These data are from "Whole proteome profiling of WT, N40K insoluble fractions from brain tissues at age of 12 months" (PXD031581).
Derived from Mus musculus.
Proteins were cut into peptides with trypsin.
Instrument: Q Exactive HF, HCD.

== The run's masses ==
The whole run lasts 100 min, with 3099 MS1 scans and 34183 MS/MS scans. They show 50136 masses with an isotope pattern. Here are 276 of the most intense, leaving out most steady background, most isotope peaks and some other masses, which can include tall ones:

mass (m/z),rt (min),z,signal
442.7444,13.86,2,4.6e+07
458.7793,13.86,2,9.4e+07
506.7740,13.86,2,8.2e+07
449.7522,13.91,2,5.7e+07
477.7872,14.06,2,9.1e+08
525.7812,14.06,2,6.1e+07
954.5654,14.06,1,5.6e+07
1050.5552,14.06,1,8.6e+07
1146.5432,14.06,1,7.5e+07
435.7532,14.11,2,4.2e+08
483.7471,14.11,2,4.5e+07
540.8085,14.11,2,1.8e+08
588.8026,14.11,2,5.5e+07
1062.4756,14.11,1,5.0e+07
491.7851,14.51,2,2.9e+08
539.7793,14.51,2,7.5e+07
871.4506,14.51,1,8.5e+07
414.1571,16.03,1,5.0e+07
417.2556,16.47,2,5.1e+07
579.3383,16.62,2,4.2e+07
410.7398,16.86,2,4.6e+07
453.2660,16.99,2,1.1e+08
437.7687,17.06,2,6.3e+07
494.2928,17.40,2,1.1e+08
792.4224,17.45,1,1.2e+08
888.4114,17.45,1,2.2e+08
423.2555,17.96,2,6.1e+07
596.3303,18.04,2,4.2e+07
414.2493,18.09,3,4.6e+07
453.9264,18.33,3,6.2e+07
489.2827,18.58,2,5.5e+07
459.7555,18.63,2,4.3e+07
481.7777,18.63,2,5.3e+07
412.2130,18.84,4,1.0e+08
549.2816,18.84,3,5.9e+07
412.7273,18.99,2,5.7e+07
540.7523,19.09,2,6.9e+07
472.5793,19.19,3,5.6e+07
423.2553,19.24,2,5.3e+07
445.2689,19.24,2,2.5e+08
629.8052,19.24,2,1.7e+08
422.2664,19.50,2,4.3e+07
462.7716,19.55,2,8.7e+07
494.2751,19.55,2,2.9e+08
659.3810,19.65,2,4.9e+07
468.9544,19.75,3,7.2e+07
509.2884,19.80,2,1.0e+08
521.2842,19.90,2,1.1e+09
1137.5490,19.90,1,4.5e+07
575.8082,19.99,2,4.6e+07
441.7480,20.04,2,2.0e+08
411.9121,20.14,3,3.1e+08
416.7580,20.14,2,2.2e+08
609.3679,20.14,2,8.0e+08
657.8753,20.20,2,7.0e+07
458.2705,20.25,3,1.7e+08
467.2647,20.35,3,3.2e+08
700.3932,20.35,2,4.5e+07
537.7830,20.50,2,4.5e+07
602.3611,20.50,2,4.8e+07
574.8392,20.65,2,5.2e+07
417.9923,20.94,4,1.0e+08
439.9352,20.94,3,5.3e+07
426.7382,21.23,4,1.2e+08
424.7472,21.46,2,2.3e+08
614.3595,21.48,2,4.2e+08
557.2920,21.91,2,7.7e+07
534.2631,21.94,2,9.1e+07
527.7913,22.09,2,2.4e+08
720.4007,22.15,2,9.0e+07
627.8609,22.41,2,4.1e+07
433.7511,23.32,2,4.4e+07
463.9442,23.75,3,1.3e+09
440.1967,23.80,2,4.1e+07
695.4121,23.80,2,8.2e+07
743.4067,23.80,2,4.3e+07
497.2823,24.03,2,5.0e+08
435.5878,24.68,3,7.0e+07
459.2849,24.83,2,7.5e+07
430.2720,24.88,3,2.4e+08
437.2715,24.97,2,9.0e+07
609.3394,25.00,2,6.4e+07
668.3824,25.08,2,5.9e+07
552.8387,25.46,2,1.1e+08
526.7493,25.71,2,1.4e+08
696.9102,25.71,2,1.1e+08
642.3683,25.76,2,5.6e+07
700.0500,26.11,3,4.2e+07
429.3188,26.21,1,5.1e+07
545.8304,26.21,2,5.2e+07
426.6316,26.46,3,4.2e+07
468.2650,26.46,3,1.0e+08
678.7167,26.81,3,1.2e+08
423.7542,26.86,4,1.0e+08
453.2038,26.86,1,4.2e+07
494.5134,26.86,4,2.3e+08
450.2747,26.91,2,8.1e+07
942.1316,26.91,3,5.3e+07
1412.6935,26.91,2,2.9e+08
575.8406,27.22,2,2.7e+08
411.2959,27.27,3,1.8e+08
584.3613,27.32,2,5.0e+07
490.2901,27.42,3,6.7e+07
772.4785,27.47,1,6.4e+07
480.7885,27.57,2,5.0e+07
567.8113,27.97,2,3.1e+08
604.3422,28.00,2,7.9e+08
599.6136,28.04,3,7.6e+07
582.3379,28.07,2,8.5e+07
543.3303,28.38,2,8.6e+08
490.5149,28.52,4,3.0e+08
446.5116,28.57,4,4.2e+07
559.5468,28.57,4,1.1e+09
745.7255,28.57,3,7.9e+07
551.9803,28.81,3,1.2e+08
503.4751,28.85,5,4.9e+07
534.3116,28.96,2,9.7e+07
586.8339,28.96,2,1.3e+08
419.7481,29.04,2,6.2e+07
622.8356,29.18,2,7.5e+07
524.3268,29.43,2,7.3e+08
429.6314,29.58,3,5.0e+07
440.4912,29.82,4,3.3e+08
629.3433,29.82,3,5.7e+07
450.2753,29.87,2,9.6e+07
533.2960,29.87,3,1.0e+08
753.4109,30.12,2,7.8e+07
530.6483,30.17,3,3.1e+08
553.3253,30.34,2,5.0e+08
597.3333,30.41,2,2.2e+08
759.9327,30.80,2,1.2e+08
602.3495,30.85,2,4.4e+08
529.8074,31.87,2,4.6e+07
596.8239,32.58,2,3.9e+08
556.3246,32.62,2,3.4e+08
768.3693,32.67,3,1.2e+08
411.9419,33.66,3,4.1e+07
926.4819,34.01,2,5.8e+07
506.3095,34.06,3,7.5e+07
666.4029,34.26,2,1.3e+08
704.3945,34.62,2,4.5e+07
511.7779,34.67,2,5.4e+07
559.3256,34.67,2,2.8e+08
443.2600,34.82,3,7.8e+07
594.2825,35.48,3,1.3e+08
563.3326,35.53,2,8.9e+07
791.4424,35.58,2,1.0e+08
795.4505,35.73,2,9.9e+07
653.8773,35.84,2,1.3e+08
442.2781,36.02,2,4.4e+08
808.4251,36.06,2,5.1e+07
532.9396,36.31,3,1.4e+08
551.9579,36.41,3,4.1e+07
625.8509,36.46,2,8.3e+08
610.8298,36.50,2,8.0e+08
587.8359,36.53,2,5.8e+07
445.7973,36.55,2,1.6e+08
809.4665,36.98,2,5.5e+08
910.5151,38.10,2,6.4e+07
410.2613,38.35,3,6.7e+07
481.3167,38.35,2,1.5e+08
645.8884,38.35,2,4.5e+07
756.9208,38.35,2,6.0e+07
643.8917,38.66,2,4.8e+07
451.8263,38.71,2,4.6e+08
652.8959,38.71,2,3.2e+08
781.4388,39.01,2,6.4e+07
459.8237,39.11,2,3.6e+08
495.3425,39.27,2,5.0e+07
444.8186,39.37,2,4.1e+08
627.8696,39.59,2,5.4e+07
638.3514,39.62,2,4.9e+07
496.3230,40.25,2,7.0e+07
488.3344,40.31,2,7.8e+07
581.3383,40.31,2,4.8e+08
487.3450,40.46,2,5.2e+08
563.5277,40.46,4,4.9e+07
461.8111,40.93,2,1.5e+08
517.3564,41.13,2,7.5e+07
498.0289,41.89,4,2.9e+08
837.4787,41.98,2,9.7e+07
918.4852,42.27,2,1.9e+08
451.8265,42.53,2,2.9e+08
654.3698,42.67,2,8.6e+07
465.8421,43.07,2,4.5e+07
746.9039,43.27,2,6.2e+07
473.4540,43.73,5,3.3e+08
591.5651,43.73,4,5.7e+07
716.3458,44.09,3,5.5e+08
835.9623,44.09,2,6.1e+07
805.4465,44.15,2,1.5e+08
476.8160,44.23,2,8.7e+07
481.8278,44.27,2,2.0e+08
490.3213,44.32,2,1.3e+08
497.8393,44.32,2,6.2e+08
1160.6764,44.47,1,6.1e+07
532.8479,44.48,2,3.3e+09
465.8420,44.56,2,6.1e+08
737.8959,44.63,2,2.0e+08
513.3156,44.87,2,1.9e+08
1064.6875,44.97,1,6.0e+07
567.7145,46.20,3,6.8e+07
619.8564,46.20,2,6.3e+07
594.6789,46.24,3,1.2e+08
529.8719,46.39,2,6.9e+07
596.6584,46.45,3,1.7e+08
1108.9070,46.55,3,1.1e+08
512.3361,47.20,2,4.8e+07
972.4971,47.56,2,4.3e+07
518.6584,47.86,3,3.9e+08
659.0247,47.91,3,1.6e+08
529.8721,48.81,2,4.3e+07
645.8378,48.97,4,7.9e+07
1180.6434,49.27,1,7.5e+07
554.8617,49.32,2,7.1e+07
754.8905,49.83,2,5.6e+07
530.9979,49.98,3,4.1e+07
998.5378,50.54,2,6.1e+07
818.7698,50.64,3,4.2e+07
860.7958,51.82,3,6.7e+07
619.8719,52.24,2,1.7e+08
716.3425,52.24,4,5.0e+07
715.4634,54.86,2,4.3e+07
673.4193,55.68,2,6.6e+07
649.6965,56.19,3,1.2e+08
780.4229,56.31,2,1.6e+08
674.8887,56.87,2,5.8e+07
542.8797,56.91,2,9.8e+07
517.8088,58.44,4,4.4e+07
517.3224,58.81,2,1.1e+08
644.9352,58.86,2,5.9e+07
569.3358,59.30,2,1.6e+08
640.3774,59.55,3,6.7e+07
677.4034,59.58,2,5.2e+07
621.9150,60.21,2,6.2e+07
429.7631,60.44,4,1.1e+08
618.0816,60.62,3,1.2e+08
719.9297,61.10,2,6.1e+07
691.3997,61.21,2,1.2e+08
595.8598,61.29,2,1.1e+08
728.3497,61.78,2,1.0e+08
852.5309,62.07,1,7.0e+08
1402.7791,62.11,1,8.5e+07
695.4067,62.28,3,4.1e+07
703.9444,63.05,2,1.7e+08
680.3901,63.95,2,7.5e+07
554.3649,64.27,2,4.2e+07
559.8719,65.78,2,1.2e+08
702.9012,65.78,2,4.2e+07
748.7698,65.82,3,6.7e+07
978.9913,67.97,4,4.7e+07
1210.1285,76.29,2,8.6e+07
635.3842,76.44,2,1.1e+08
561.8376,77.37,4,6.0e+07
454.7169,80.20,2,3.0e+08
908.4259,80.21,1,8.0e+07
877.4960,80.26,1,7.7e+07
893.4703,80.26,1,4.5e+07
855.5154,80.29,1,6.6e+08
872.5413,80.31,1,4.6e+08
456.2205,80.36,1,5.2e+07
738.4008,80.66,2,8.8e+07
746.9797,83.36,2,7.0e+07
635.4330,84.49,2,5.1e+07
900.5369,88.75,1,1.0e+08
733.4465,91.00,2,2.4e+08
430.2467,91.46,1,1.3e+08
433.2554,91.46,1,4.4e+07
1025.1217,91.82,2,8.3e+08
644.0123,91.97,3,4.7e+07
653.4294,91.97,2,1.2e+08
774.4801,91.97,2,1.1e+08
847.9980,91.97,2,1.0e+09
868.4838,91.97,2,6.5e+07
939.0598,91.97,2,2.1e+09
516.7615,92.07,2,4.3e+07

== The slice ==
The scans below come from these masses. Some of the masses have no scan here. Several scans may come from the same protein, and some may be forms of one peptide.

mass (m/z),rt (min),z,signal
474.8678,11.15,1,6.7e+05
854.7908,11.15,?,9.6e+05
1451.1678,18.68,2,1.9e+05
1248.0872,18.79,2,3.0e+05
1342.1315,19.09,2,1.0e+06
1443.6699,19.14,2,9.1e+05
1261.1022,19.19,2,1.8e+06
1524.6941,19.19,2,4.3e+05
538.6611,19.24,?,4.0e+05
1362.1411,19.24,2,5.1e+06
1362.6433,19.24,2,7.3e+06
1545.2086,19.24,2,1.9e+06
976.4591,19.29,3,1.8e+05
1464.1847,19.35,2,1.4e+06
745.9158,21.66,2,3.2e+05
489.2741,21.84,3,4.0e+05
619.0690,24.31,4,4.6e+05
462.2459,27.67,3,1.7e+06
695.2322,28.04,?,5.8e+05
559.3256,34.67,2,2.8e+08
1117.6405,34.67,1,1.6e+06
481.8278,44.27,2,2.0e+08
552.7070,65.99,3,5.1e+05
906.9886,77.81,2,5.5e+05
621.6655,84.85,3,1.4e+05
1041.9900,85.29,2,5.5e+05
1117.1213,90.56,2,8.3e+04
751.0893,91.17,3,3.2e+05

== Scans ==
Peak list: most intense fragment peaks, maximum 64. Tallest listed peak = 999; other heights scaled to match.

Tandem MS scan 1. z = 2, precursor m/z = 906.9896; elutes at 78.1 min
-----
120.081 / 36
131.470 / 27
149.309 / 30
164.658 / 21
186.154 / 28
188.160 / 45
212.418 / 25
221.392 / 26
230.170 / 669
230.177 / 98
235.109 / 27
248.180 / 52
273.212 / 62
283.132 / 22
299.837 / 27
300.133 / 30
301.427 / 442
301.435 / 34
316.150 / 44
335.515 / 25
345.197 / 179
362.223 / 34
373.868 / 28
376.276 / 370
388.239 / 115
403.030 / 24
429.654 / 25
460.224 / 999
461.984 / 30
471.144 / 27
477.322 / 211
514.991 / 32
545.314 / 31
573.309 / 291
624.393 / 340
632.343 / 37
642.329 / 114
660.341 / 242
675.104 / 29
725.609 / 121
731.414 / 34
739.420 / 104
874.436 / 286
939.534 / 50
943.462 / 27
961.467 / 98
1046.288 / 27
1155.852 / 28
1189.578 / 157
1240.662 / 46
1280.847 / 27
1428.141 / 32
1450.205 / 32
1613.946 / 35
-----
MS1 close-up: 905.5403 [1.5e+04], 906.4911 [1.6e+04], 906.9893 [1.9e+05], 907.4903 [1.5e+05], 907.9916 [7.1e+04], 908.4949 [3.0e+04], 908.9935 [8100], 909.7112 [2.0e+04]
Fragment annotation: 120.08 (F immonium) | 230.17 (tag ion) | 316.15 (int DIS) | 345.20 (b1) | 376.28 (y1) | 460.22 (b2) | 477.32 (y2) | 545.31 (a3) | 573.31 (b3) | 624.39 (y3) | 632.34 (a4) | 642.33 (b4-H2O) | 660.34 (b4) | 739.42 (y4) | 874.44 (b6) | 939.53 (y6) | 943.46 (b7-H2O) | 961.47 (b7) | 1189.58 (b9) | 1240.66 (y9)
Match: [+229.1629]-DDISVDSLDFTK[+229.1629]
P(correct): 0.99

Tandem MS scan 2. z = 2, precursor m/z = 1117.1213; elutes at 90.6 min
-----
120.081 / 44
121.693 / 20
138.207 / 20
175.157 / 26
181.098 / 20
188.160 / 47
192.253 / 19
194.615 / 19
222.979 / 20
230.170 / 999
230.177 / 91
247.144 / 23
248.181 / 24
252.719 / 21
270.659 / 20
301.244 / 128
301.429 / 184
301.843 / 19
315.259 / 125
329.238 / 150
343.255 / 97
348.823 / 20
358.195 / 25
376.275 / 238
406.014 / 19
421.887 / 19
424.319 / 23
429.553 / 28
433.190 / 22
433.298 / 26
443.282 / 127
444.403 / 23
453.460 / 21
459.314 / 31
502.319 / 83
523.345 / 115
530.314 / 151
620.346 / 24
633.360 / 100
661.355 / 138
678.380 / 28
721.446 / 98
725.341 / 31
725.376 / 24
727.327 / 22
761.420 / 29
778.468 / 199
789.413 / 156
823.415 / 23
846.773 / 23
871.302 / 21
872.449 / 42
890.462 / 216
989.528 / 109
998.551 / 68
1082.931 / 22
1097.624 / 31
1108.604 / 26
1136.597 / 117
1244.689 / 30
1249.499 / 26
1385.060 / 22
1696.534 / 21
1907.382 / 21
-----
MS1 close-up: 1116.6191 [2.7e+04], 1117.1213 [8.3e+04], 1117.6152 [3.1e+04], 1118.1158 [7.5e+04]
Fragment annotation: 120.08 (F immonium) | 230.17 (tag ion) | 247.14 (int VF) | 301.24 (a1) | 329.24 (b1) | 376.28 (y1) | 443.28 (b2) | 502.32 (a3) | 523.35 (y2) | 530.31 (b3) | 633.36 (a4) | 661.36 (b4) | 721.45 (y4) | 761.42 (a5) | 778.47 (y5) | 789.41 (b5) | 872.45 (b6-H2O) | 890.46 (b6) | 989.53 (b7) | 998.55 (y7) | 1097.62 (y8) | 1108.60 (precursor-NH3++) | 1136.60 (b8) | 1244.69 (y9)
Match: [+229.1629]-VNSMQTVFVGYGPTFK[+229.1629]
P(correct): 0.90

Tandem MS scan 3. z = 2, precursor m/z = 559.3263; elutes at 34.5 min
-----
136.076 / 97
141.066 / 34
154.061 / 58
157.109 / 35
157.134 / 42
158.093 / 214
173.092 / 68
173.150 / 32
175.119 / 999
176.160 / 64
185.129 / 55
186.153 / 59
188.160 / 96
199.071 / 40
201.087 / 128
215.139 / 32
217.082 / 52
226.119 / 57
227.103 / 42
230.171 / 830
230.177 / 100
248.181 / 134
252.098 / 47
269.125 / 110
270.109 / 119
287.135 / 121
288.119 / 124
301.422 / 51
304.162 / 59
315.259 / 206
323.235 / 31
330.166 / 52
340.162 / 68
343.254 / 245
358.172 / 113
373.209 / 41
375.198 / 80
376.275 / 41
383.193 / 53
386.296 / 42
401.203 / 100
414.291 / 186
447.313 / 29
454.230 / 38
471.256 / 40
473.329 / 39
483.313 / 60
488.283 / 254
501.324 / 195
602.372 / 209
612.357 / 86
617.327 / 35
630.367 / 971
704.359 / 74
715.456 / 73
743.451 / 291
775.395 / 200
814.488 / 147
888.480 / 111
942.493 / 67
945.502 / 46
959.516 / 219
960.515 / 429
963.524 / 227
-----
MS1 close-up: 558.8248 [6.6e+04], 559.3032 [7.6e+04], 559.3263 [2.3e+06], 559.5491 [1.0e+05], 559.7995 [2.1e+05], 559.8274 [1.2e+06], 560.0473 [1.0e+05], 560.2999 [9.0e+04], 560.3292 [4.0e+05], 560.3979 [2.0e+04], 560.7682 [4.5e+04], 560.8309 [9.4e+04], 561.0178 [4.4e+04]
Fragment annotation: 157.11 (y1-H2O) | 157.13 (int IA-CO) | 158.09 (y1-NH3) | 173.09 (int AE-CO) | 175.12 (y1) | 185.13 (int IA) | 199.07 (int SE-H2O) | 201.09 (int AE) | 217.08 (int SE) | 230.17 (tag ion) | 270.11 (int ASE-H2O) | 287.14 (y2-NH3) | 288.12 (int ASE) | 304.16 (y2) | 315.26 (a1) | 330.17 (int SEI) | 343.25 (b1) | 358.17 (y3-NH3) | 375.20 (y3) | 386.30 (a2) | 401.20 (int ASEI) | 414.29 (b2) | 471.26 (y4-NH3) | 473.33 (a3) | 483.31 (b3-H2O) | 488.28 (y4) | 501.32 (b3) | 602.37 (a4) | 612.36 (b4-H2O) | 617.33 (y5) | 630.37 (b4) | 704.36 (y6) | 715.46 (a5) | 743.45 (b5) | 775.40 (y7) | 814.49 (b6)
Match: [+229.1629]-LASEIAER
P(correct): 0.99

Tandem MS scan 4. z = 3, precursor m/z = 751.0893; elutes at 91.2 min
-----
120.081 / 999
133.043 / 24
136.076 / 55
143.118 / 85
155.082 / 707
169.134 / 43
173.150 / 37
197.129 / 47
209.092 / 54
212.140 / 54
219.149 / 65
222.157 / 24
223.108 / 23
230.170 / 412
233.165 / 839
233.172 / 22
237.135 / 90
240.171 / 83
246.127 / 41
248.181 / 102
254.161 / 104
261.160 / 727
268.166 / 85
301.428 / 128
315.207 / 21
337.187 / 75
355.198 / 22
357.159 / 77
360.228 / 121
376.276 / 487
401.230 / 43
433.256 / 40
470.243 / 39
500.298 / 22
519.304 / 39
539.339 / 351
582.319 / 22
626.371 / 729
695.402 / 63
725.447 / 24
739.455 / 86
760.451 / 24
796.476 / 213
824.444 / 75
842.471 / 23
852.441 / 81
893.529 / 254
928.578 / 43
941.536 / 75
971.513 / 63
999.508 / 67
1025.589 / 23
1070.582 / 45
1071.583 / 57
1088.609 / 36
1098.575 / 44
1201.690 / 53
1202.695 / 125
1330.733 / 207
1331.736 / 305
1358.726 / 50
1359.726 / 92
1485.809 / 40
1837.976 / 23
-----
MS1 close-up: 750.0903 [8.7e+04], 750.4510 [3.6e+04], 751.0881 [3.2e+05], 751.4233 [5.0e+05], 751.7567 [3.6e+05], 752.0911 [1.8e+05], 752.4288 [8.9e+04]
Fragment annotation: 120.08 (F immonium) | 133.04 (C(cam) immonium) | 136.08 (Y immonium) | 155.08 (int PG) | 169.13 (int PV-CO) | 197.13 (int PV) | 230.17 (tag ion) | 233.17 (a2) | 254.16 (int PR) | 261.16 (b2) | 268.17 (int PGI) | 355.20 (int PGIS) | 357.16 (int PVC[+57.0215]) | 360.23 (b3) | 376.28 (y1) | 401.23 (int FPR) | 470.24 (int PVC[+57.0215]L) | 500.30 (int VFPR) | 539.34 (y2) | 626.37 (y3) | 739.46 (y4) | 760.45 (b6) | 796.48 (y5) | 893.53 (y6) | 1330.73 (a11) | 1331.74 (a11 13C) | 1358.73 (b11)
Match: FLVFPRPVC[+57.0215]LEPGISYK[+229.1629]
P(correct): 0.99

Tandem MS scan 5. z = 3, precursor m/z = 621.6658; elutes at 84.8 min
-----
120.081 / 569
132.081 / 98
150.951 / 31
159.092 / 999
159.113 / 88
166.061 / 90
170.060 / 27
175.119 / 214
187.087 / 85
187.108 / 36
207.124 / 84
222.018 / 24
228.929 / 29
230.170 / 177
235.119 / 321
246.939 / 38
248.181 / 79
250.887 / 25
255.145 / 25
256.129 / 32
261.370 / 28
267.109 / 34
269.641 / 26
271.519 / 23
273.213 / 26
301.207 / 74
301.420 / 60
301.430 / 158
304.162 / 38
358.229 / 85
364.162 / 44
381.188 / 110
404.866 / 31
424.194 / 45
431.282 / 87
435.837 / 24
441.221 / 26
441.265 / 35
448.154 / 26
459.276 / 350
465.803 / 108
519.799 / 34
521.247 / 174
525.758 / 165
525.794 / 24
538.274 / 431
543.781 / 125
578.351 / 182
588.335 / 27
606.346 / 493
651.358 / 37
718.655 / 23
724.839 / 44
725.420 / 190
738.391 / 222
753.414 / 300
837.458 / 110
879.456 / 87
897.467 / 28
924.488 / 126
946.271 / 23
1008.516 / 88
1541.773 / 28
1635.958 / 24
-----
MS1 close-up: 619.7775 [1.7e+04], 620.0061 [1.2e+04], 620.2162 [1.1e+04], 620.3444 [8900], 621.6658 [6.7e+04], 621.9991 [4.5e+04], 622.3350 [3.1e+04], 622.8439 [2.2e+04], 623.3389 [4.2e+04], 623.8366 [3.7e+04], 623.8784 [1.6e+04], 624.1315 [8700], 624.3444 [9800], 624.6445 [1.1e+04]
Fragment annotation: 120.08 (F immonium) | 159.09 (W immonium) | 159.11 (int SV-CO) | 175.12 (y1) | 187.11 (int SV) | 207.12 (int PH-CO) | 230.17 (tag ion) | 235.12 (int PH) | 267.11 (int HE) | 269.64 (y4++) | 273.21 (a1) | 301.21 (b1) | 304.16 (y2) | 358.23 (b2) | 364.16 (int PHE) | 424.19 (y3-NH3) | 431.28 (a3) | 441.22 (y3) | 441.27 (b3-H2O) | 459.28 (b3) | 521.25 (y4-NH3) | 538.27 (y4) | 578.35 (a4) | 588.34 (b4-H2O) | 606.35 (b4) | 651.36 (y5) | 725.42 (a5) | 738.39 (y6) | 753.41 (b5) | 837.46 (y7) | 924.49 (y8) | 1008.52 (b7-H2O)
Match: [+229.1629]-AGTFFWSVSIPHER
P(correct): 0.99

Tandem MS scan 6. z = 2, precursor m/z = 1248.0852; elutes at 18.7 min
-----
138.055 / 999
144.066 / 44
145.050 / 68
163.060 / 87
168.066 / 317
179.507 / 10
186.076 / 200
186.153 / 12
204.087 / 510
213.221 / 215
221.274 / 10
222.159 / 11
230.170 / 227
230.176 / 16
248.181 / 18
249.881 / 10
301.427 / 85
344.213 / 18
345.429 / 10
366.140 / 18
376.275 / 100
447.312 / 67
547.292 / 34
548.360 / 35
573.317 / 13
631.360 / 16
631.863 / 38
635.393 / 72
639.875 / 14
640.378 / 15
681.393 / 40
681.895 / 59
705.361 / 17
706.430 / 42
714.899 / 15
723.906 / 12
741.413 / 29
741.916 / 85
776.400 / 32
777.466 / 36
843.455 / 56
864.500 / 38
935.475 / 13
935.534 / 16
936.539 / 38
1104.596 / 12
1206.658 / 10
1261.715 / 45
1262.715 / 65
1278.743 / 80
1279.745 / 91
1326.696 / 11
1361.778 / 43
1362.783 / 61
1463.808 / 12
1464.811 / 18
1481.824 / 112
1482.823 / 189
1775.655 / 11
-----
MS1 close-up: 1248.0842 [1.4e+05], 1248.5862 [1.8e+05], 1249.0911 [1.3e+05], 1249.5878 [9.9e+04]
Fragment annotation: 138.06 (oxonium HexNAc fragment) | 144.07 (oxonium HexNAc fragment) | 168.07 (oxonium HexNAc-2H2O) | 186.08 (oxonium HexNAc-H2O) | 204.09 (oxonium HexNAc) | 230.17 (tag ion) | 344.21 (b1) | 366.14 (oxonium HexHexNAc) | 376.28 (y1) | 447.31 (y2) | 548.36 (y3) | 573.32 (b4) | 635.39 (y4) | 639.88 (Y0++) | 640.38 (Y0++ 13C) | 706.43 (y5) | 741.41 (Y1++) | 777.47 (y6) | 864.50 (y7) | 935.53 (y8) | 1278.74 (Y0) | 1279.75 (Y0 13C) | 1481.82 (Y1) | 1482.82 (Y1 13C)
Match: [+229.1629]-N[+1216.4229]ASAASTAK[+229.1629]
P(correct): 0.90

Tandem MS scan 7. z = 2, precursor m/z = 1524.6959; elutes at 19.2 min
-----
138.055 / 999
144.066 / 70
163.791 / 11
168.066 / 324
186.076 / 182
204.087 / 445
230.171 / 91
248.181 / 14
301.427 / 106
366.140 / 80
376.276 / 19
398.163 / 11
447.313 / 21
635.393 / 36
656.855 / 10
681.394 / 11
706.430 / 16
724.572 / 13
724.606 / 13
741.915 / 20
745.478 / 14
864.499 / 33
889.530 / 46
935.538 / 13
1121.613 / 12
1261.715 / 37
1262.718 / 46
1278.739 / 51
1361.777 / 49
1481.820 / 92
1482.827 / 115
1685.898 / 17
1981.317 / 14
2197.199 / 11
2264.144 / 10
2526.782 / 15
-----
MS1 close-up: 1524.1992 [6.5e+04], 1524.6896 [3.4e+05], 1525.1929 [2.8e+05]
Fragment annotation: 138.06 (oxonium HexNAc fragment) | 144.07 (oxonium HexNAc fragment) | 168.07 (oxonium HexNAc-2H2O) | 186.08 (oxonium HexNAc-H2O) | 204.09 (oxonium HexNAc) | 230.17 (tag ion) | 366.14 (oxonium HexHexNAc) | 376.28 (y1) | 447.31 (y2) | 635.39 (y4) | 706.43 (y5) | 864.50 (y7) | 935.54 (y8) | 1278.74 (Y0) | 1481.82 (Y1) | 1482.83 (Y1 13C)
Match: [+229.1629]-NASAASTAK[+229.1629], glycosylated (about 1769 Da of glycan, composition uncertain), taking the precursor as the M+1 isotope peak
P(correct): 0.90

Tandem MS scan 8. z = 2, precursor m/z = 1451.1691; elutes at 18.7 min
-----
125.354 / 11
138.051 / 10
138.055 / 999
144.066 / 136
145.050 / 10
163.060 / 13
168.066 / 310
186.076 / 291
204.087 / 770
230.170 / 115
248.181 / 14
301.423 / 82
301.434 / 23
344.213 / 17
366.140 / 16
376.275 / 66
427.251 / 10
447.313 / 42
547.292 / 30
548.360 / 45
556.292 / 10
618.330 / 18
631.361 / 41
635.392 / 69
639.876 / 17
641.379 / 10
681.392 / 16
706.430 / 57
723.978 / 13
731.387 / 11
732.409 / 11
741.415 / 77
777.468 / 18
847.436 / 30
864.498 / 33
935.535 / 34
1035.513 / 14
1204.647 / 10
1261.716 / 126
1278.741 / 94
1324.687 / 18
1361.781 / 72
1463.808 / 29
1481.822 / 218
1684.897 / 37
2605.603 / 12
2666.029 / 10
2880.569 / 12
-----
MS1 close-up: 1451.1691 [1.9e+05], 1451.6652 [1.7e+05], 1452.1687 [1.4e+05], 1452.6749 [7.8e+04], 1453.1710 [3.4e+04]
Fragment annotation: 138.06 (oxonium HexNAc fragment) | 144.07 (oxonium HexNAc fragment) | 168.07 (oxonium HexNAc-2H2O) | 186.08 (oxonium HexNAc-H2O) | 204.09 (oxonium HexNAc) | 230.17 (tag ion) | 344.21 (b1) | 366.14 (oxonium HexHexNAc) | 376.28 (y1) | 447.31 (y2) | 548.36 (y3) | 556.29 (b4-NH3) | 635.39 (y4) | 639.88 (Y0++) | 706.43 (y5) | 731.39 (b6) | 741.42 (Y1++) | 777.47 (y6) | 864.50 (y7) | 935.54 (y8) | 1278.74 (Y0) | 1481.82 (Y1) | 1684.90 (Y2)
Match: [+229.1629]-N[+1622.5816]ASAASTAK[+229.1629]
P(correct): 0.90

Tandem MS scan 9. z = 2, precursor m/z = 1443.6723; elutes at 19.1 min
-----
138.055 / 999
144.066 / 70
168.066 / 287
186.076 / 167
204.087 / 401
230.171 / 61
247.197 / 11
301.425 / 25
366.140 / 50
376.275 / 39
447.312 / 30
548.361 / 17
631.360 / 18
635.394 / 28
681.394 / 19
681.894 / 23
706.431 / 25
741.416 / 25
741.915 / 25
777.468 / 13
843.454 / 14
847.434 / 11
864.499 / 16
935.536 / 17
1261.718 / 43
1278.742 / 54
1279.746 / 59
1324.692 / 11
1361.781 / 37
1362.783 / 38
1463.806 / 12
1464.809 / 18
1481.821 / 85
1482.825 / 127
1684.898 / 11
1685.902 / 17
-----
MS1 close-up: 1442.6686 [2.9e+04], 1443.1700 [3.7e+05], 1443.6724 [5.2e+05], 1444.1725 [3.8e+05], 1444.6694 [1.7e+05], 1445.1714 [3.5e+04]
Fragment annotation: 138.06 (oxonium HexNAc fragment) | 144.07 (oxonium HexNAc fragment) | 168.07 (oxonium HexNAc-2H2O) | 186.08 (oxonium HexNAc-H2O) | 204.09 (oxonium HexNAc) | 230.17 (tag ion) | 366.14 (oxonium HexHexNAc) | 376.28 (y1) | 447.31 (y2) | 548.36 (y3) | 635.39 (y4) | 706.43 (y5) | 741.42 (Y1++) | 741.92 (Y1++ 13C) | 777.47 (y6) | 864.50 (y7) | 935.54 (y8) | 1278.74 (Y0) | 1279.75 (Y0 13C) | 1481.82 (Y1) | 1482.83 (Y1 13C) | 1684.90 (Y2) | 1685.90 (Y2 13C)
Match: [+229.1629]-NASAASTAK[+229.1629] carrying about 1607 Da of N-glycan of unsettled composition, taking the precursor as the M+1 isotope peak
P(correct): 0.90

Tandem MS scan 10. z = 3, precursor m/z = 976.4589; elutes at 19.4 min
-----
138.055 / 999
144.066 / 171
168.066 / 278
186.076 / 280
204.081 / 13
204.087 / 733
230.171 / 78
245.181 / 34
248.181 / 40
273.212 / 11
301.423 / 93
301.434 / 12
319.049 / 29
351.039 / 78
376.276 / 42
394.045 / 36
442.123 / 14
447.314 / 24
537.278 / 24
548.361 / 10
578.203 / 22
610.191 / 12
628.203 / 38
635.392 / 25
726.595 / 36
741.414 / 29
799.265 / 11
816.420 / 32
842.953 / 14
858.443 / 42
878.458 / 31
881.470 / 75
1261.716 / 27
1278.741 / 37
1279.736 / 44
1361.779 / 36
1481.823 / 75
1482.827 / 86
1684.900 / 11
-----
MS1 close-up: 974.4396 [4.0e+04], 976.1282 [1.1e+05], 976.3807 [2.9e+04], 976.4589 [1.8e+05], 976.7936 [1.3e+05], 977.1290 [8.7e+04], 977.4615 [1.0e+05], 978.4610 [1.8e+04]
Fragment annotation: 138.06 (oxonium HexNAc fragment) | 144.07 (oxonium HexNAc fragment) | 168.07 (oxonium HexNAc-2H2O) | 186.08 (oxonium HexNAc-H2O) | 204.09 (oxonium HexNAc) | 230.17 (tag ion) | 376.28 (y1) | 447.31 (y2) | 548.36 (y3) | 635.39 (y4) | 741.41 (Y1++) | 842.95 (Y2++) | 1278.74 (Y0) | 1279.74 (Y0 13C) | 1481.82 (Y1) | 1482.83 (Y1 13C) | 1684.90 (Y2)
Match: [+229.1629]-NASAASTAK[+229.1629] carrying about 1648 Da of N-glycan of unsettled composition, taking the precursor as the M+1 isotope peak
P(correct): 0.90

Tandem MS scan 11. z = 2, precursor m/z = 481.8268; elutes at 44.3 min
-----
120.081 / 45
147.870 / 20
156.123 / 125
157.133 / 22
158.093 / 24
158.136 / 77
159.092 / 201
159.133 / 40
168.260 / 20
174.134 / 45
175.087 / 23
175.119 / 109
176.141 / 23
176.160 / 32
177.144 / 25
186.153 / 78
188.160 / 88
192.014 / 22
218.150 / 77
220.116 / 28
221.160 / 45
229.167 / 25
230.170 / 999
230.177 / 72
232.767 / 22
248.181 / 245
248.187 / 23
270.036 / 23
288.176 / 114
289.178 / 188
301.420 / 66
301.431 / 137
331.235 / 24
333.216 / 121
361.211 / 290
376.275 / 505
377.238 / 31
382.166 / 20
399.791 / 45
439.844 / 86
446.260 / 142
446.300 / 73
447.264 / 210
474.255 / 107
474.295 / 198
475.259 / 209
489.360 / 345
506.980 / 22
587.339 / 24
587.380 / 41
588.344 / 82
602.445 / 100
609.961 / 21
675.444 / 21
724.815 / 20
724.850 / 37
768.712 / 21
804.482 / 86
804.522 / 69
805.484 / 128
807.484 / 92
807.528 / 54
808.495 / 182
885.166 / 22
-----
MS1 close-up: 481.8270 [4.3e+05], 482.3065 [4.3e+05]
Fragment annotation: none
Match: unassigned

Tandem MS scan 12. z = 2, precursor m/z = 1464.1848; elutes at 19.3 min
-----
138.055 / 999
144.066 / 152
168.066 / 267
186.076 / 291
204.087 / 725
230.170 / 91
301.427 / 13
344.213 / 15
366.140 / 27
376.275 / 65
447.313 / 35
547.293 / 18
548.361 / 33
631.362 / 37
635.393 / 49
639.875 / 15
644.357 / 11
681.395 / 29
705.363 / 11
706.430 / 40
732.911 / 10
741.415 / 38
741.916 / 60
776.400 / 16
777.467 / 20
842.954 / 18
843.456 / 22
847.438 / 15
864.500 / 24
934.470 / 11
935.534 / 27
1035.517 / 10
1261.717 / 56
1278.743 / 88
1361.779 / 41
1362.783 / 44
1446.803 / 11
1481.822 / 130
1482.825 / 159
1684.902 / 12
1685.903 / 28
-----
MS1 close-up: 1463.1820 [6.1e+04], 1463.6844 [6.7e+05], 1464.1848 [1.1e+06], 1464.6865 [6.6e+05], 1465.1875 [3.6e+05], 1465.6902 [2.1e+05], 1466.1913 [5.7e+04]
Fragment annotation: 138.06 (oxonium HexNAc fragment) | 144.07 (oxonium HexNAc fragment) | 168.07 (oxonium HexNAc-2H2O) | 186.08 (oxonium HexNAc-H2O) | 204.09 (oxonium HexNAc) | 230.17 (tag ion) | 344.21 (b1) | 366.14 (oxonium HexHexNAc) | 376.28 (y1) | 447.31 (y2) | 548.36 (y3) | 635.39 (y4) | 639.88 (Y0++) | 644.36 (b5) | 706.43 (y5) | 741.42 (Y1++) | 741.92 (Y1++ 13C) | 777.47 (y6) | 842.95 (Y2++) | 843.46 (Y2++ 13C) | 864.50 (y7) | 935.53 (y8) | 1278.74 (Y0) | 1481.82 (Y1) | 1482.83 (Y1 13C) | 1684.90 (Y2)
Match: [+229.1629]-NASAASTAK[+229.1629] carrying about 1648 Da of N-glycan of unsettled composition, taking the precursor as the M+1 isotope peak
P(correct): 0.90

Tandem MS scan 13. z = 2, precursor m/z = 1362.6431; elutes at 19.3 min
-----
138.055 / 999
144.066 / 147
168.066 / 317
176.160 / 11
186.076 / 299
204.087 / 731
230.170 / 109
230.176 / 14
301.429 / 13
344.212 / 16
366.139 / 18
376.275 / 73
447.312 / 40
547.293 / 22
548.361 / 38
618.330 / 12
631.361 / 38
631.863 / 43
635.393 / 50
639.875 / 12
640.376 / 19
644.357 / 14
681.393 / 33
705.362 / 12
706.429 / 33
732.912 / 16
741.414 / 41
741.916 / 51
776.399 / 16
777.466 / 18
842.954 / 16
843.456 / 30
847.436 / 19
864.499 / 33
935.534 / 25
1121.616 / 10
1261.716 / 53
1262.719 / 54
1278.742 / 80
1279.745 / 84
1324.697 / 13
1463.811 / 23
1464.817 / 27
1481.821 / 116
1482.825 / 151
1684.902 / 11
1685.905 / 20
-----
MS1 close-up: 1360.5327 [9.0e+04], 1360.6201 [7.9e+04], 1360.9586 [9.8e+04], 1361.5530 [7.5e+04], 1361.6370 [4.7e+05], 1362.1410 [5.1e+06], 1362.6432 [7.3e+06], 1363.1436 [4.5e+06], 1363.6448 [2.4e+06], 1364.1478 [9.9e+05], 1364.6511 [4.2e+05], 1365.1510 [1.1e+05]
Fragment annotation: 138.06 (oxonium HexNAc fragment) | 144.07 (oxonium HexNAc fragment) | 168.07 (oxonium HexNAc-2H2O) | 186.08 (oxonium HexNAc-H2O) | 204.09 (oxonium HexNAc) | 230.17 (tag ion) | 344.21 (b1) | 366.14 (oxonium HexHexNAc) | 376.28 (y1) | 447.31 (y2) | 548.36 (y3) | 635.39 (y4) | 639.88 (Y0++) | 640.38 (Y0++ 13C) | 644.36 (b5) | 706.43 (y5) | 741.41 (Y1++) | 741.92 (Y1++ 13C) | 777.47 (y6) | 842.95 (Y2++) | 843.46 (Y2++ 13C) | 864.50 (y7) | 935.53 (y8) | 1278.74 (Y0) | 1279.75 (Y0 13C) | 1481.82 (Y1) | 1482.83 (Y1 13C) | 1684.90 (Y2) | 1685.91 (Y2 13C)
Match: [+229.1629]-NASAASTAK[+229.1629], glycosylated (about 1445 Da of glycan, composition uncertain), taking the precursor as the M+1 isotope peak
P(correct): 0.90

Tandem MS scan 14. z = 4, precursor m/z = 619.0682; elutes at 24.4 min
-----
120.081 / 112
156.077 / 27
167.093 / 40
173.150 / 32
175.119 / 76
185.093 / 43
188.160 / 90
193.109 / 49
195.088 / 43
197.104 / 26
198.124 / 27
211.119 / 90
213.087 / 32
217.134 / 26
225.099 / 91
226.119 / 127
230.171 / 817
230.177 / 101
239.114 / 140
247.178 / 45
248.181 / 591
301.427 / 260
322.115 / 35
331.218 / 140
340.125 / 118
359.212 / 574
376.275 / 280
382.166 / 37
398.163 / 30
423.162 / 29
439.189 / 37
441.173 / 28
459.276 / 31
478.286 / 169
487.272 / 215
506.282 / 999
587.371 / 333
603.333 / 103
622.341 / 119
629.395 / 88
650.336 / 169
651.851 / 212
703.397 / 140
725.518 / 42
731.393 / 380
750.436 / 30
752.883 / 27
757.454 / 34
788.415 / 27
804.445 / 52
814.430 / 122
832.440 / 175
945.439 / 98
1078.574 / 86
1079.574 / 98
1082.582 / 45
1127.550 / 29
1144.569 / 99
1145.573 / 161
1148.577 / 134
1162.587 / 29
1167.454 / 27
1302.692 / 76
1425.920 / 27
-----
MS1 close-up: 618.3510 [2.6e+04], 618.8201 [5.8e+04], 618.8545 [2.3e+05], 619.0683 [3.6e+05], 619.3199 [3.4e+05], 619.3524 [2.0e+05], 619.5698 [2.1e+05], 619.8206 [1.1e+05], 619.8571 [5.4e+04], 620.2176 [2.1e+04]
Fragment annotation: 120.08 (F immonium) | 185.09 (int PS) | 197.10 (int HS-CO) | 198.12 (int PQ-CO) | 211.12 (int TH-CO) | 213.09 (int DP) | 225.10 (int HS) | 226.12 (int PQ) | 230.17 (tag ion) | 239.11 (int TH) | 322.12 (int HSD-H2O) | 331.22 (a1) | 340.13 (int HSD) | 359.21 (b1) | 376.28 (y1) | 441.17 (int THSD) | 478.29 (a2) | 506.28 (b2) | 603.33 (b3) | 629.40 (y3-NH3) | 651.85 (y9++) | 703.40 (a4) | 731.39 (b4) | 752.88 (y11++) | 757.45 (y4-NH3) | 804.45 (a5) | 814.43 (b5-H2O) | 832.44 (b5) | 1302.69 (y9)
Match: [+229.1629]-EFPQTHSDPSSEQQNRK[+229.1629]
P(correct): 0.99

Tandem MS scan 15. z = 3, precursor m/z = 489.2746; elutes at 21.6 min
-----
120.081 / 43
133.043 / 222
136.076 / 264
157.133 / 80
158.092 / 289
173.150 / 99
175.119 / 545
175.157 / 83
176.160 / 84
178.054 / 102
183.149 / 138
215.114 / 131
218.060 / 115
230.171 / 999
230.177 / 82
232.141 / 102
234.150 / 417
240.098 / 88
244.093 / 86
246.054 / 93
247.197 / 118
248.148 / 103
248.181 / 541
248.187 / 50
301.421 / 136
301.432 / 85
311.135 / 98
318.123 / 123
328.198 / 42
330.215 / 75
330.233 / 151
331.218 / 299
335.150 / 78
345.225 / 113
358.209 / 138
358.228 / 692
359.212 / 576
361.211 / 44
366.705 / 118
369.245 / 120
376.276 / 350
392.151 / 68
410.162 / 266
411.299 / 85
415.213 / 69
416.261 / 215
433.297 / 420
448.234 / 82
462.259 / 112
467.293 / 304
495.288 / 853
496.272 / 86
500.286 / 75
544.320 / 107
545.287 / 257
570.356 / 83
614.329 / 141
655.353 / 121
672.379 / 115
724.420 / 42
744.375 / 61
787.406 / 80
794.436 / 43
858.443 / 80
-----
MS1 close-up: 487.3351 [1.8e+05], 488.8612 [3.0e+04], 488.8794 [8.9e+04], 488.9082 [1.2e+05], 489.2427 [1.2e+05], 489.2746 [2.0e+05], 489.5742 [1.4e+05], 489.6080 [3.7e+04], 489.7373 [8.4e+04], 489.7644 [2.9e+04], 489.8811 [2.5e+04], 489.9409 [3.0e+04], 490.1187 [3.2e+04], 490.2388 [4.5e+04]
Fragment annotation: 158.09 (y1-NH3) | 175.12 (y1) | 215.11 (y2-NH3) | 230.17 (tag ion) | 232.14 (y2) | 248.15 (b2++) | 328.20 (y3-NH3) | 330.23 (a1) | 345.23 (y3) | 358.23 (b1) | 416.26 (y4) | 467.29 (a2) | 495.29 (b2) | 544.32 (y5) | 655.35 (y6-NH3) | 672.38 (y6) | 787.41 (y7) | 794.44 (b5) | 858.44 (y8)
Match: [+229.1629]-QHLAN[+0.9840]QQALGR
P(correct): 0.99

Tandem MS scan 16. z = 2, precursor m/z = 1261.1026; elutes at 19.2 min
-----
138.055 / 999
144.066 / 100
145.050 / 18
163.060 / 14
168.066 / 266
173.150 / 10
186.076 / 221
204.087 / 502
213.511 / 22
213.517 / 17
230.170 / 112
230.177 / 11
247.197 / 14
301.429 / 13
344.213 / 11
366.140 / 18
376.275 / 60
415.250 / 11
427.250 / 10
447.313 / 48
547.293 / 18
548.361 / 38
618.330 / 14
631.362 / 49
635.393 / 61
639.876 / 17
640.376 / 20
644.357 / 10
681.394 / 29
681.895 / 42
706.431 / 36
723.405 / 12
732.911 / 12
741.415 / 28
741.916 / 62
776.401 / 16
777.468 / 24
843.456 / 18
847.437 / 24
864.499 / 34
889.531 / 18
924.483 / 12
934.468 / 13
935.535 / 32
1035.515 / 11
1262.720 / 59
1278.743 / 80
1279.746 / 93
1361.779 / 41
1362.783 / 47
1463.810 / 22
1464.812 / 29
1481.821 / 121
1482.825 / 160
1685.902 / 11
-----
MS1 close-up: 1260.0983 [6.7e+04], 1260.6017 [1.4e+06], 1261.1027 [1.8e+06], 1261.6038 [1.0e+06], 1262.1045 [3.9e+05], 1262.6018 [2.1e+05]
Fragment annotation: 138.06 (oxonium HexNAc fragment) | 144.07 (oxonium HexNAc fragment) | 168.07 (oxonium HexNAc-2H2O) | 186.08 (oxonium HexNAc-H2O) | 204.09 (oxonium HexNAc) | 230.17 (tag ion) | 344.21 (b1) | 366.14 (oxonium HexHexNAc) | 376.28 (y1) | 415.25 (b2) | 447.31 (y2) | 548.36 (y3) | 635.39 (y4) | 639.88 (Y0++) | 640.38 (Y0++ 13C) | 644.36 (b5) | 706.43 (y5) | 741.42 (Y1++) | 777.47 (y6) | 864.50 (y7) | 935.54 (y8) | 1278.74 (Y0) | 1279.75 (Y0 13C) | 1481.82 (Y1) | 1482.83 (Y1 13C)
Match: [+229.1629]-NASAASTAK[+229.1629] plus an N-glycan near 1241 Da; its composition is open, taking the precursor as the M+1 isotope peak
P(correct): 0.90

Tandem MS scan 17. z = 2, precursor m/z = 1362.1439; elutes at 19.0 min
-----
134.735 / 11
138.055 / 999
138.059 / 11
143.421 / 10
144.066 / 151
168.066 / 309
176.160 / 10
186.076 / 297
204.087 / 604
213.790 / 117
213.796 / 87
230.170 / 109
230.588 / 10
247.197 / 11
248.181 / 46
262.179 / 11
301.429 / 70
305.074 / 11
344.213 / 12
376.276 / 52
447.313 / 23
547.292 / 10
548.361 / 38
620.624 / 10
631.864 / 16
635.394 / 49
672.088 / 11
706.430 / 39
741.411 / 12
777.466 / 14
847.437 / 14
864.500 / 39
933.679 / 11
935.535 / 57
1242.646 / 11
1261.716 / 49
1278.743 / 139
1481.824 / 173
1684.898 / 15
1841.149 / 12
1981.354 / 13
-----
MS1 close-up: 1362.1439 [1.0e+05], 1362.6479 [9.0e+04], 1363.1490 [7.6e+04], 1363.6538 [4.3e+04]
Fragment annotation: 138.06 (oxonium HexNAc fragment) | 144.07 (oxonium HexNAc fragment) | 168.07 (oxonium HexNAc-2H2O) | 186.08 (oxonium HexNAc-H2O) | 204.09 (oxonium HexNAc) | 230.17 (tag ion) | 344.21 (b1) | 376.28 (y1) | 447.31 (y2) | 548.36 (y3) | 635.39 (y4) | 706.43 (y5) | 741.41 (Y1++) | 777.47 (y6) | 864.50 (y7) | 935.54 (y8) | 1278.74 (Y0) | 1481.82 (Y1) | 1684.90 (Y2)
Match: [+229.1629]-NASAASTAK[+229.1629] plus an N-glycan near 1445 Da; its composition is open
P(correct): 0.90

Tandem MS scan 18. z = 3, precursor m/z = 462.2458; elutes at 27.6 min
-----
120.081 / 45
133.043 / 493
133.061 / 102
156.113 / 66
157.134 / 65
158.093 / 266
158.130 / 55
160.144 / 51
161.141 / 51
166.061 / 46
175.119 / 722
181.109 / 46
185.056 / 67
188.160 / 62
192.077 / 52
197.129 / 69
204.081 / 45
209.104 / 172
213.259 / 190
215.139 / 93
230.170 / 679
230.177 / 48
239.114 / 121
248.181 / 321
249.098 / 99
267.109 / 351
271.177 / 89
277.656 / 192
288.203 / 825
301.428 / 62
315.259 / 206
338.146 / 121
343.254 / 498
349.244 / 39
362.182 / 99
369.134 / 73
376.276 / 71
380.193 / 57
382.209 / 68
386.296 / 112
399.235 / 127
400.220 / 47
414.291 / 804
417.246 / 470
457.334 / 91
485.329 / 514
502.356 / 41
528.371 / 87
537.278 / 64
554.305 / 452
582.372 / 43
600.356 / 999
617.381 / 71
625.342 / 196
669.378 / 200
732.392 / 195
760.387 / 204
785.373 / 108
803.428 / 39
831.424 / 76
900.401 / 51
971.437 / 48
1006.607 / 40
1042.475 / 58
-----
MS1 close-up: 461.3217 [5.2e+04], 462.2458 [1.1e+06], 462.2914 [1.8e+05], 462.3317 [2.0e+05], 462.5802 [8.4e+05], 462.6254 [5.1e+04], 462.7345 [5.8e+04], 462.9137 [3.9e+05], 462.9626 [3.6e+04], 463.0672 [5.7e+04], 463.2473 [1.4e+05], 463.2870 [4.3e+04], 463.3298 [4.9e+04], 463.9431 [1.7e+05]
Fragment annotation: 133.04 (C(cam) immonium) | 158.09 (y1-NH3) | 175.12 (y1) | 181.11 (int AH-CO) | 209.10 (int AH) | 230.17 (tag ion) | 239.11 (int HE-CO) | 249.10 (int HE-H2O) | 267.11 (int HE) | 271.18 (y2-NH3) | 277.66 (y4++) | 288.20 (y2) | 315.26 (a1) | 338.15 (int AHE) | 343.25 (b1) | 362.18 (int HEL-H2O) | 369.13 (int C[+57.0215]AH) | 380.19 (int HEL) | 386.30 (a2) | 399.24 (y3-H2O) | 400.22 (y3-NH3) | 414.29 (b2) | 417.25 (y3) | 457.33 (a3) | 485.33 (b3) | 537.28 (y4-NH3) | 554.31 (y4) | 600.36 (b4) | 625.34 (y5) | 732.39 (a5) | 760.39 (b5) | 785.37 (y6) | 803.43 (a6) | 831.42 (b6) | 900.40 (y7) | 971.44 (y8) | 1042.48 (y9)
Match: [+229.1629]-LAADC[+57.0215]AHELR
P(correct): 0.99

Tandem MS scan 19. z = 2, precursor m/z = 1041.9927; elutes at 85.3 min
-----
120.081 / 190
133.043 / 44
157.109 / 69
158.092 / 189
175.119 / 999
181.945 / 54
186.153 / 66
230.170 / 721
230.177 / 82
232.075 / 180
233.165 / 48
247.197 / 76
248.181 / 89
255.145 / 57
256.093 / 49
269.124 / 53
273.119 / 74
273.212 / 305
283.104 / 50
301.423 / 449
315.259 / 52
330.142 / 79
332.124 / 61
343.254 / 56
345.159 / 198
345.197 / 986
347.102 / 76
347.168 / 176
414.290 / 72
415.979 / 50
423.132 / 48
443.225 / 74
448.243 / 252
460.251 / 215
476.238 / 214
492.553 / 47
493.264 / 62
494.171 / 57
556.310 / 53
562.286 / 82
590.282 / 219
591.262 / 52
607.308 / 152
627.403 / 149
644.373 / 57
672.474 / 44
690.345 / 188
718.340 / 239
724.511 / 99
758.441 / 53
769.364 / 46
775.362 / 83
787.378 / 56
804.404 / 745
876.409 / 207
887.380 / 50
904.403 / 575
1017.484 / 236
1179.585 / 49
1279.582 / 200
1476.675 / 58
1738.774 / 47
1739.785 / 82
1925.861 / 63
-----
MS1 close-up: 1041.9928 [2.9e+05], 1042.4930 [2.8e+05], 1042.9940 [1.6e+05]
Fragment annotation: 120.08 (F immonium) | 133.04 (C(cam) immonium) | 157.11 (y1-H2O) | 158.09 (y1-NH3) | 175.12 (y1) | 230.17 (tag ion) | 232.08 (int C[+57.0215]A) | 273.12 (y2-NH3) | 330.14 (y3-NH3) | 345.16 (int C[+57.0215]AL) | 345.20 (b1) | 347.10 (int DC[+57.0215]A) | 347.17 (y3) | 423.13 (int FDC[+57.0215]) | 443.23 (y4-NH3) | 448.24 (a2) | 460.25 (y4) | 476.24 (b2) | 494.17 (int FDC[+57.0215]A) | 556.31 (y5-NH3) | 562.29 (a3) | 590.28 (b3) | 644.37 (y6) | 690.35 (a4) | 718.34 (b4) | 775.36 (b5) | 787.38 (y7-NH3) | 804.40 (y7) | 876.41 (a6) | 887.38 (b6-NH3) | 904.40 (b6) | 1017.48 (b7) | 1179.59 (y10) | 1279.58 (b9) | 1476.68 (y13-NH3)
Match: [+229.1629]-DMNQGELFDC[+57.0215]ALLGDR
P(correct): 0.99

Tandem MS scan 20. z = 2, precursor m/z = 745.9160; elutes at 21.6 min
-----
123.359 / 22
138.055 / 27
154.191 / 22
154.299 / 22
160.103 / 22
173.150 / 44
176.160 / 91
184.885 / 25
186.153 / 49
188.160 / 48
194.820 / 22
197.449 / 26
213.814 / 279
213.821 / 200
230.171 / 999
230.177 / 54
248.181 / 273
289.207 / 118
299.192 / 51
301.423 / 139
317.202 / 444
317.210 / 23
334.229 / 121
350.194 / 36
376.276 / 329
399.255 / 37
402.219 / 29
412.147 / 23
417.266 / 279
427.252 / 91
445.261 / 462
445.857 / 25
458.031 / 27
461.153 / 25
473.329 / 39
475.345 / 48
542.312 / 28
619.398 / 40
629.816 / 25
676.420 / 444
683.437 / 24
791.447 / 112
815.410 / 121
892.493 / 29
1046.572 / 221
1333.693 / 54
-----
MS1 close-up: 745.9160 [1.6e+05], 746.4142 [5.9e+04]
Fragment annotation: 230.17 (tag ion) | 289.21 (a1) | 317.20 (b1) | 376.28 (y1) | 417.27 (a2) | 427.25 (b2-H2O) | 445.26 (b2) | 475.35 (y2) | 542.31 (b3) | 619.40 (y4) | 676.42 (y5) | 791.45 (y6) | 815.41 (b6) | 892.49 (y7) | 1046.57 (y9)
Match: [+229.1629]-SQPGTN[+0.9840]GGSVK[+229.1629]
P(correct): 0.99

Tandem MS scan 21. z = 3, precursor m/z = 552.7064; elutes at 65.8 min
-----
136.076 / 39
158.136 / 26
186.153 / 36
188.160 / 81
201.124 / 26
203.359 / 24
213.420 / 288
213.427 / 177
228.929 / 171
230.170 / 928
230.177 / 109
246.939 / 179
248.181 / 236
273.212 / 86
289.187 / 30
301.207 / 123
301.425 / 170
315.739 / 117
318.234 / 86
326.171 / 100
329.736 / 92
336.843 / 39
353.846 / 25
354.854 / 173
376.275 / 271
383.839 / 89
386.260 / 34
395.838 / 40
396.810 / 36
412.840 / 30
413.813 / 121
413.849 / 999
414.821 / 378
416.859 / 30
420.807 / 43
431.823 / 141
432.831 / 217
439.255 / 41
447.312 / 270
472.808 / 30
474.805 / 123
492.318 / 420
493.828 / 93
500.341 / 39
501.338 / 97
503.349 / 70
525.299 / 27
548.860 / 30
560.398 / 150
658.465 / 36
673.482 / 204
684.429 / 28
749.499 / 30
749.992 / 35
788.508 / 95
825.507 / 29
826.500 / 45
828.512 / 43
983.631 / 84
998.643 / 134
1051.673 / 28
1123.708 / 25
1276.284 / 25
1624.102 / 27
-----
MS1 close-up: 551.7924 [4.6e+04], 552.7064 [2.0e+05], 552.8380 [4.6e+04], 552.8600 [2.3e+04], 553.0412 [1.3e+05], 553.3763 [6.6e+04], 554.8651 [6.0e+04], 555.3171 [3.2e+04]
Fragment annotation: 230.17 (tag ion) | 273.21 (a1) | 301.21 (b1) | 326.17 (int PID) | 329.74 (b2++) | 376.28 (y1) | 439.26 (int PIDL) | 447.31 (y2) | 492.32 (b5++) | 548.86 (b6++) | 560.40 (y3) | 658.47 (b2) | 673.48 (y4) | 788.51 (y5) | 983.63 (b5) | 998.64 (y7)
Match: [+229.1629]-AK[+229.1629]PIDLLAK[+229.1629]
P(correct): 0.99

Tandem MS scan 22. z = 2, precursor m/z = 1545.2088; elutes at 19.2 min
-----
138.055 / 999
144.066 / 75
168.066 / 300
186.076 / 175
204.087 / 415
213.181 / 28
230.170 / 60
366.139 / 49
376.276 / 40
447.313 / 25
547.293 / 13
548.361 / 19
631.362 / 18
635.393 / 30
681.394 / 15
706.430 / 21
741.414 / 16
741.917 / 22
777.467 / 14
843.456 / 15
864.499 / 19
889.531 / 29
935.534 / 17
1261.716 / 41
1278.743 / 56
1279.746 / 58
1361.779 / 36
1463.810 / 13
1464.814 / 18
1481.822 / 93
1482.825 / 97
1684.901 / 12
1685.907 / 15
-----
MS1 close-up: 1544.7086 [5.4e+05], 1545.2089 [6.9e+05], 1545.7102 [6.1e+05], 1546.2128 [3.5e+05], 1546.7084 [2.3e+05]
Fragment annotation: 138.06 (oxonium HexNAc fragment) | 144.07 (oxonium HexNAc fragment) | 168.07 (oxonium HexNAc-2H2O) | 186.08 (oxonium HexNAc-H2O) | 204.09 (oxonium HexNAc) | 230.17 (tag ion) | 366.14 (oxonium HexHexNAc) | 376.28 (y1) | 447.31 (y2) | 548.36 (y3) | 635.39 (y4) | 706.43 (y5) | 741.41 (Y1++) | 741.92 (Y1++ 13C) | 777.47 (y6) | 864.50 (y7) | 935.53 (y8) | 1278.74 (Y0) | 1279.75 (Y0 13C) | 1481.82 (Y1) | 1482.83 (Y1 13C) | 1684.90 (Y2) | 1685.91 (Y2 13C)
Match: [+229.1629]-NASAASTAK[+229.1629] with an N-glycan of about 1810 Da, composition not settled, taking the precursor as the M+1 isotope peak
P(correct): 0.90

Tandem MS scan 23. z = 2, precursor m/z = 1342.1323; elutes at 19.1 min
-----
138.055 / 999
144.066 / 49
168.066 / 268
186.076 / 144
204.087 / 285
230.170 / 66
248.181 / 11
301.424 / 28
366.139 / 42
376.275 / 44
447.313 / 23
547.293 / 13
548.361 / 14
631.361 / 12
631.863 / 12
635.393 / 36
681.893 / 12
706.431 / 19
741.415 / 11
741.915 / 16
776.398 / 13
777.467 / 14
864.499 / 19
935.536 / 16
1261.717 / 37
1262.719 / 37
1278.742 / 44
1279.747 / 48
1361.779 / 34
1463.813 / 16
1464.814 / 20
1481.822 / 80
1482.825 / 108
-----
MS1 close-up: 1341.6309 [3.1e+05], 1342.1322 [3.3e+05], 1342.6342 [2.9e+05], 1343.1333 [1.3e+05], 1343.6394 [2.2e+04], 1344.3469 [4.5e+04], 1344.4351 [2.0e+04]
Fragment annotation: 138.06 (oxonium HexNAc fragment) | 144.07 (oxonium HexNAc fragment) | 168.07 (oxonium HexNAc-2H2O) | 186.08 (oxonium HexNAc-H2O) | 204.09 (oxonium HexNAc) | 230.17 (tag ion) | 366.14 (oxonium HexHexNAc) | 376.28 (y1) | 447.31 (y2) | 548.36 (y3) | 635.39 (y4) | 706.43 (y5) | 741.42 (Y1++) | 741.92 (Y1++ 13C) | 777.47 (y6) | 864.50 (y7) | 935.54 (y8) | 1278.74 (Y0) | 1279.75 (Y0 13C) | 1481.82 (Y1) | 1482.83 (Y1 13C)
Match: [+229.1629]-NASAASTAK[+229.1629] with an N-glycan of about 1404 Da, composition not settled, taking the precursor as the M+1 isotope peak
P(correct): 0.90

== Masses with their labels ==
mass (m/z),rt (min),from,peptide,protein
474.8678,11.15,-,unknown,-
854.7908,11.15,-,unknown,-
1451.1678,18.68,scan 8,[+229.1629]-N[+1622.5816]ASAASTAK[+229.1629],Lamb2
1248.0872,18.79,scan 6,[+229.1629]-N[+1216.4229]ASAASTAK[+229.1629],Lamb2
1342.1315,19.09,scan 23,"[+229.1629]-NASAASTAK[+229.1629] carrying about 1404 Da of N-glycan of unsettled composition, taking the precursor as the M+1 isotope peak",Lamb2
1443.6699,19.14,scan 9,"[+229.1629]-NASAASTAK[+229.1629] plus an N-glycan near 1607 Da; its composition is open, taking the precursor as the M+1 isotope peak",Lamb2
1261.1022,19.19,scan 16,"[+229.1629]-NASAASTAK[+229.1629] with an N-glycan of about 1241 Da, composition not settled, taking the precursor as the M+1 isotope peak",Lamb2
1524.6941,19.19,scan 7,"[+229.1629]-NASAASTAK[+229.1629], glycosylated (about 1769 Da of glycan, composition uncertain), taking the precursor as the M+1 isotope peak",Lamb2
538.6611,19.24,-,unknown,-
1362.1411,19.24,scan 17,"[+229.1629]-NASAASTAK[+229.1629] with an N-glycan of about 1445 Da, composition not settled",Lamb2
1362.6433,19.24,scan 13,"[+229.1629]-NASAASTAK[+229.1629], glycosylated (about 1445 Da of glycan, composition uncertain), taking the precursor as the M+1 isotope peak",Lamb2
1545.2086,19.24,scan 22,"[+229.1629]-NASAASTAK[+229.1629] with an N-glycan of about 1810 Da, composition not settled, taking the precursor as the M+1 isotope peak",Lamb2
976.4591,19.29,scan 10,"[+229.1629]-NASAASTAK[+229.1629] with an N-glycan of about 1648 Da, composition not settled, taking the precursor as the M+1 isotope peak",Lamb2
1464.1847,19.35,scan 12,"[+229.1629]-NASAASTAK[+229.1629] plus an N-glycan near 1648 Da; its composition is open, taking the precursor as the M+1 isotope peak",Lamb2
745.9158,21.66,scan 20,[+229.1629]-SQPGTN[+0.9840]GGSVK[+229.1629],Nr3c1
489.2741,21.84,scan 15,[+229.1629]-QHLAN[+0.9840]QQALGR,Lamb2
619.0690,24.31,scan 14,[+229.1629]-EFPQTHSDPSSEQQNRK[+229.1629],Nr3c1
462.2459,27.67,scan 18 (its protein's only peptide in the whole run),[+229.1629]-LAADC[+57.0215]AHELR,Dhrs1 (rests on one peptide)
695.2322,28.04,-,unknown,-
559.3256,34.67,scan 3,[+229.1629]-LASEIAER,Lamb2
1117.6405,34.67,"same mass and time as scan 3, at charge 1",[+229.1629]-LASEIAER,Lamb2
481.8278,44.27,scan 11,unknown,-
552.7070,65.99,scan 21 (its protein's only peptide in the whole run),[+229.1629]-AK[+229.1629]PIDLLAK[+229.1629],Cactin (rests on one peptide)
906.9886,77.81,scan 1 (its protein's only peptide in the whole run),[+229.1629]-DDISVDSLDFTK[+229.1629],Ppp2r2c (rests on one peptide)
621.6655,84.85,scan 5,[+229.1629]-AGTFFWSVSIPHER,Enpp2
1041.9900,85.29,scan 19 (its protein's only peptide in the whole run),[+229.1629]-DMNQGELFDC[+57.0215]ALLGDR,Vcpip1 (rests on one peptide)
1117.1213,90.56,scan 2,[+229.1629]-VNSMQTVFVGYGPTFK[+229.1629],Enpp2
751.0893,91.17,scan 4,FLVFPRPVC[+57.0215]LEPGISYK[+229.1629],Lamb2

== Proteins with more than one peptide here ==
- Scans 2 and 5: 2 peptides of Autotaxin (Enpp2, Q9R1E6). These scans cover residues 270-283 and 480-495 of its 862 residues.
- Scans 3, 4, 6, 7, 8, 9, 10, 12, 13, 15, 16, 17, 22 and 23: 4 peptides of Laminin subunit beta-2 (Lamb2, Q61292). These scans cover residues 677-693, 1250-1258, 1383-1393 and 1556-1563 of its 1799 residues.
- Scans 14 and 20: 2 peptides of Glucocorticoid receptor (Nr3c1, P06537). These scans cover residues 173-200 of its 792 residues.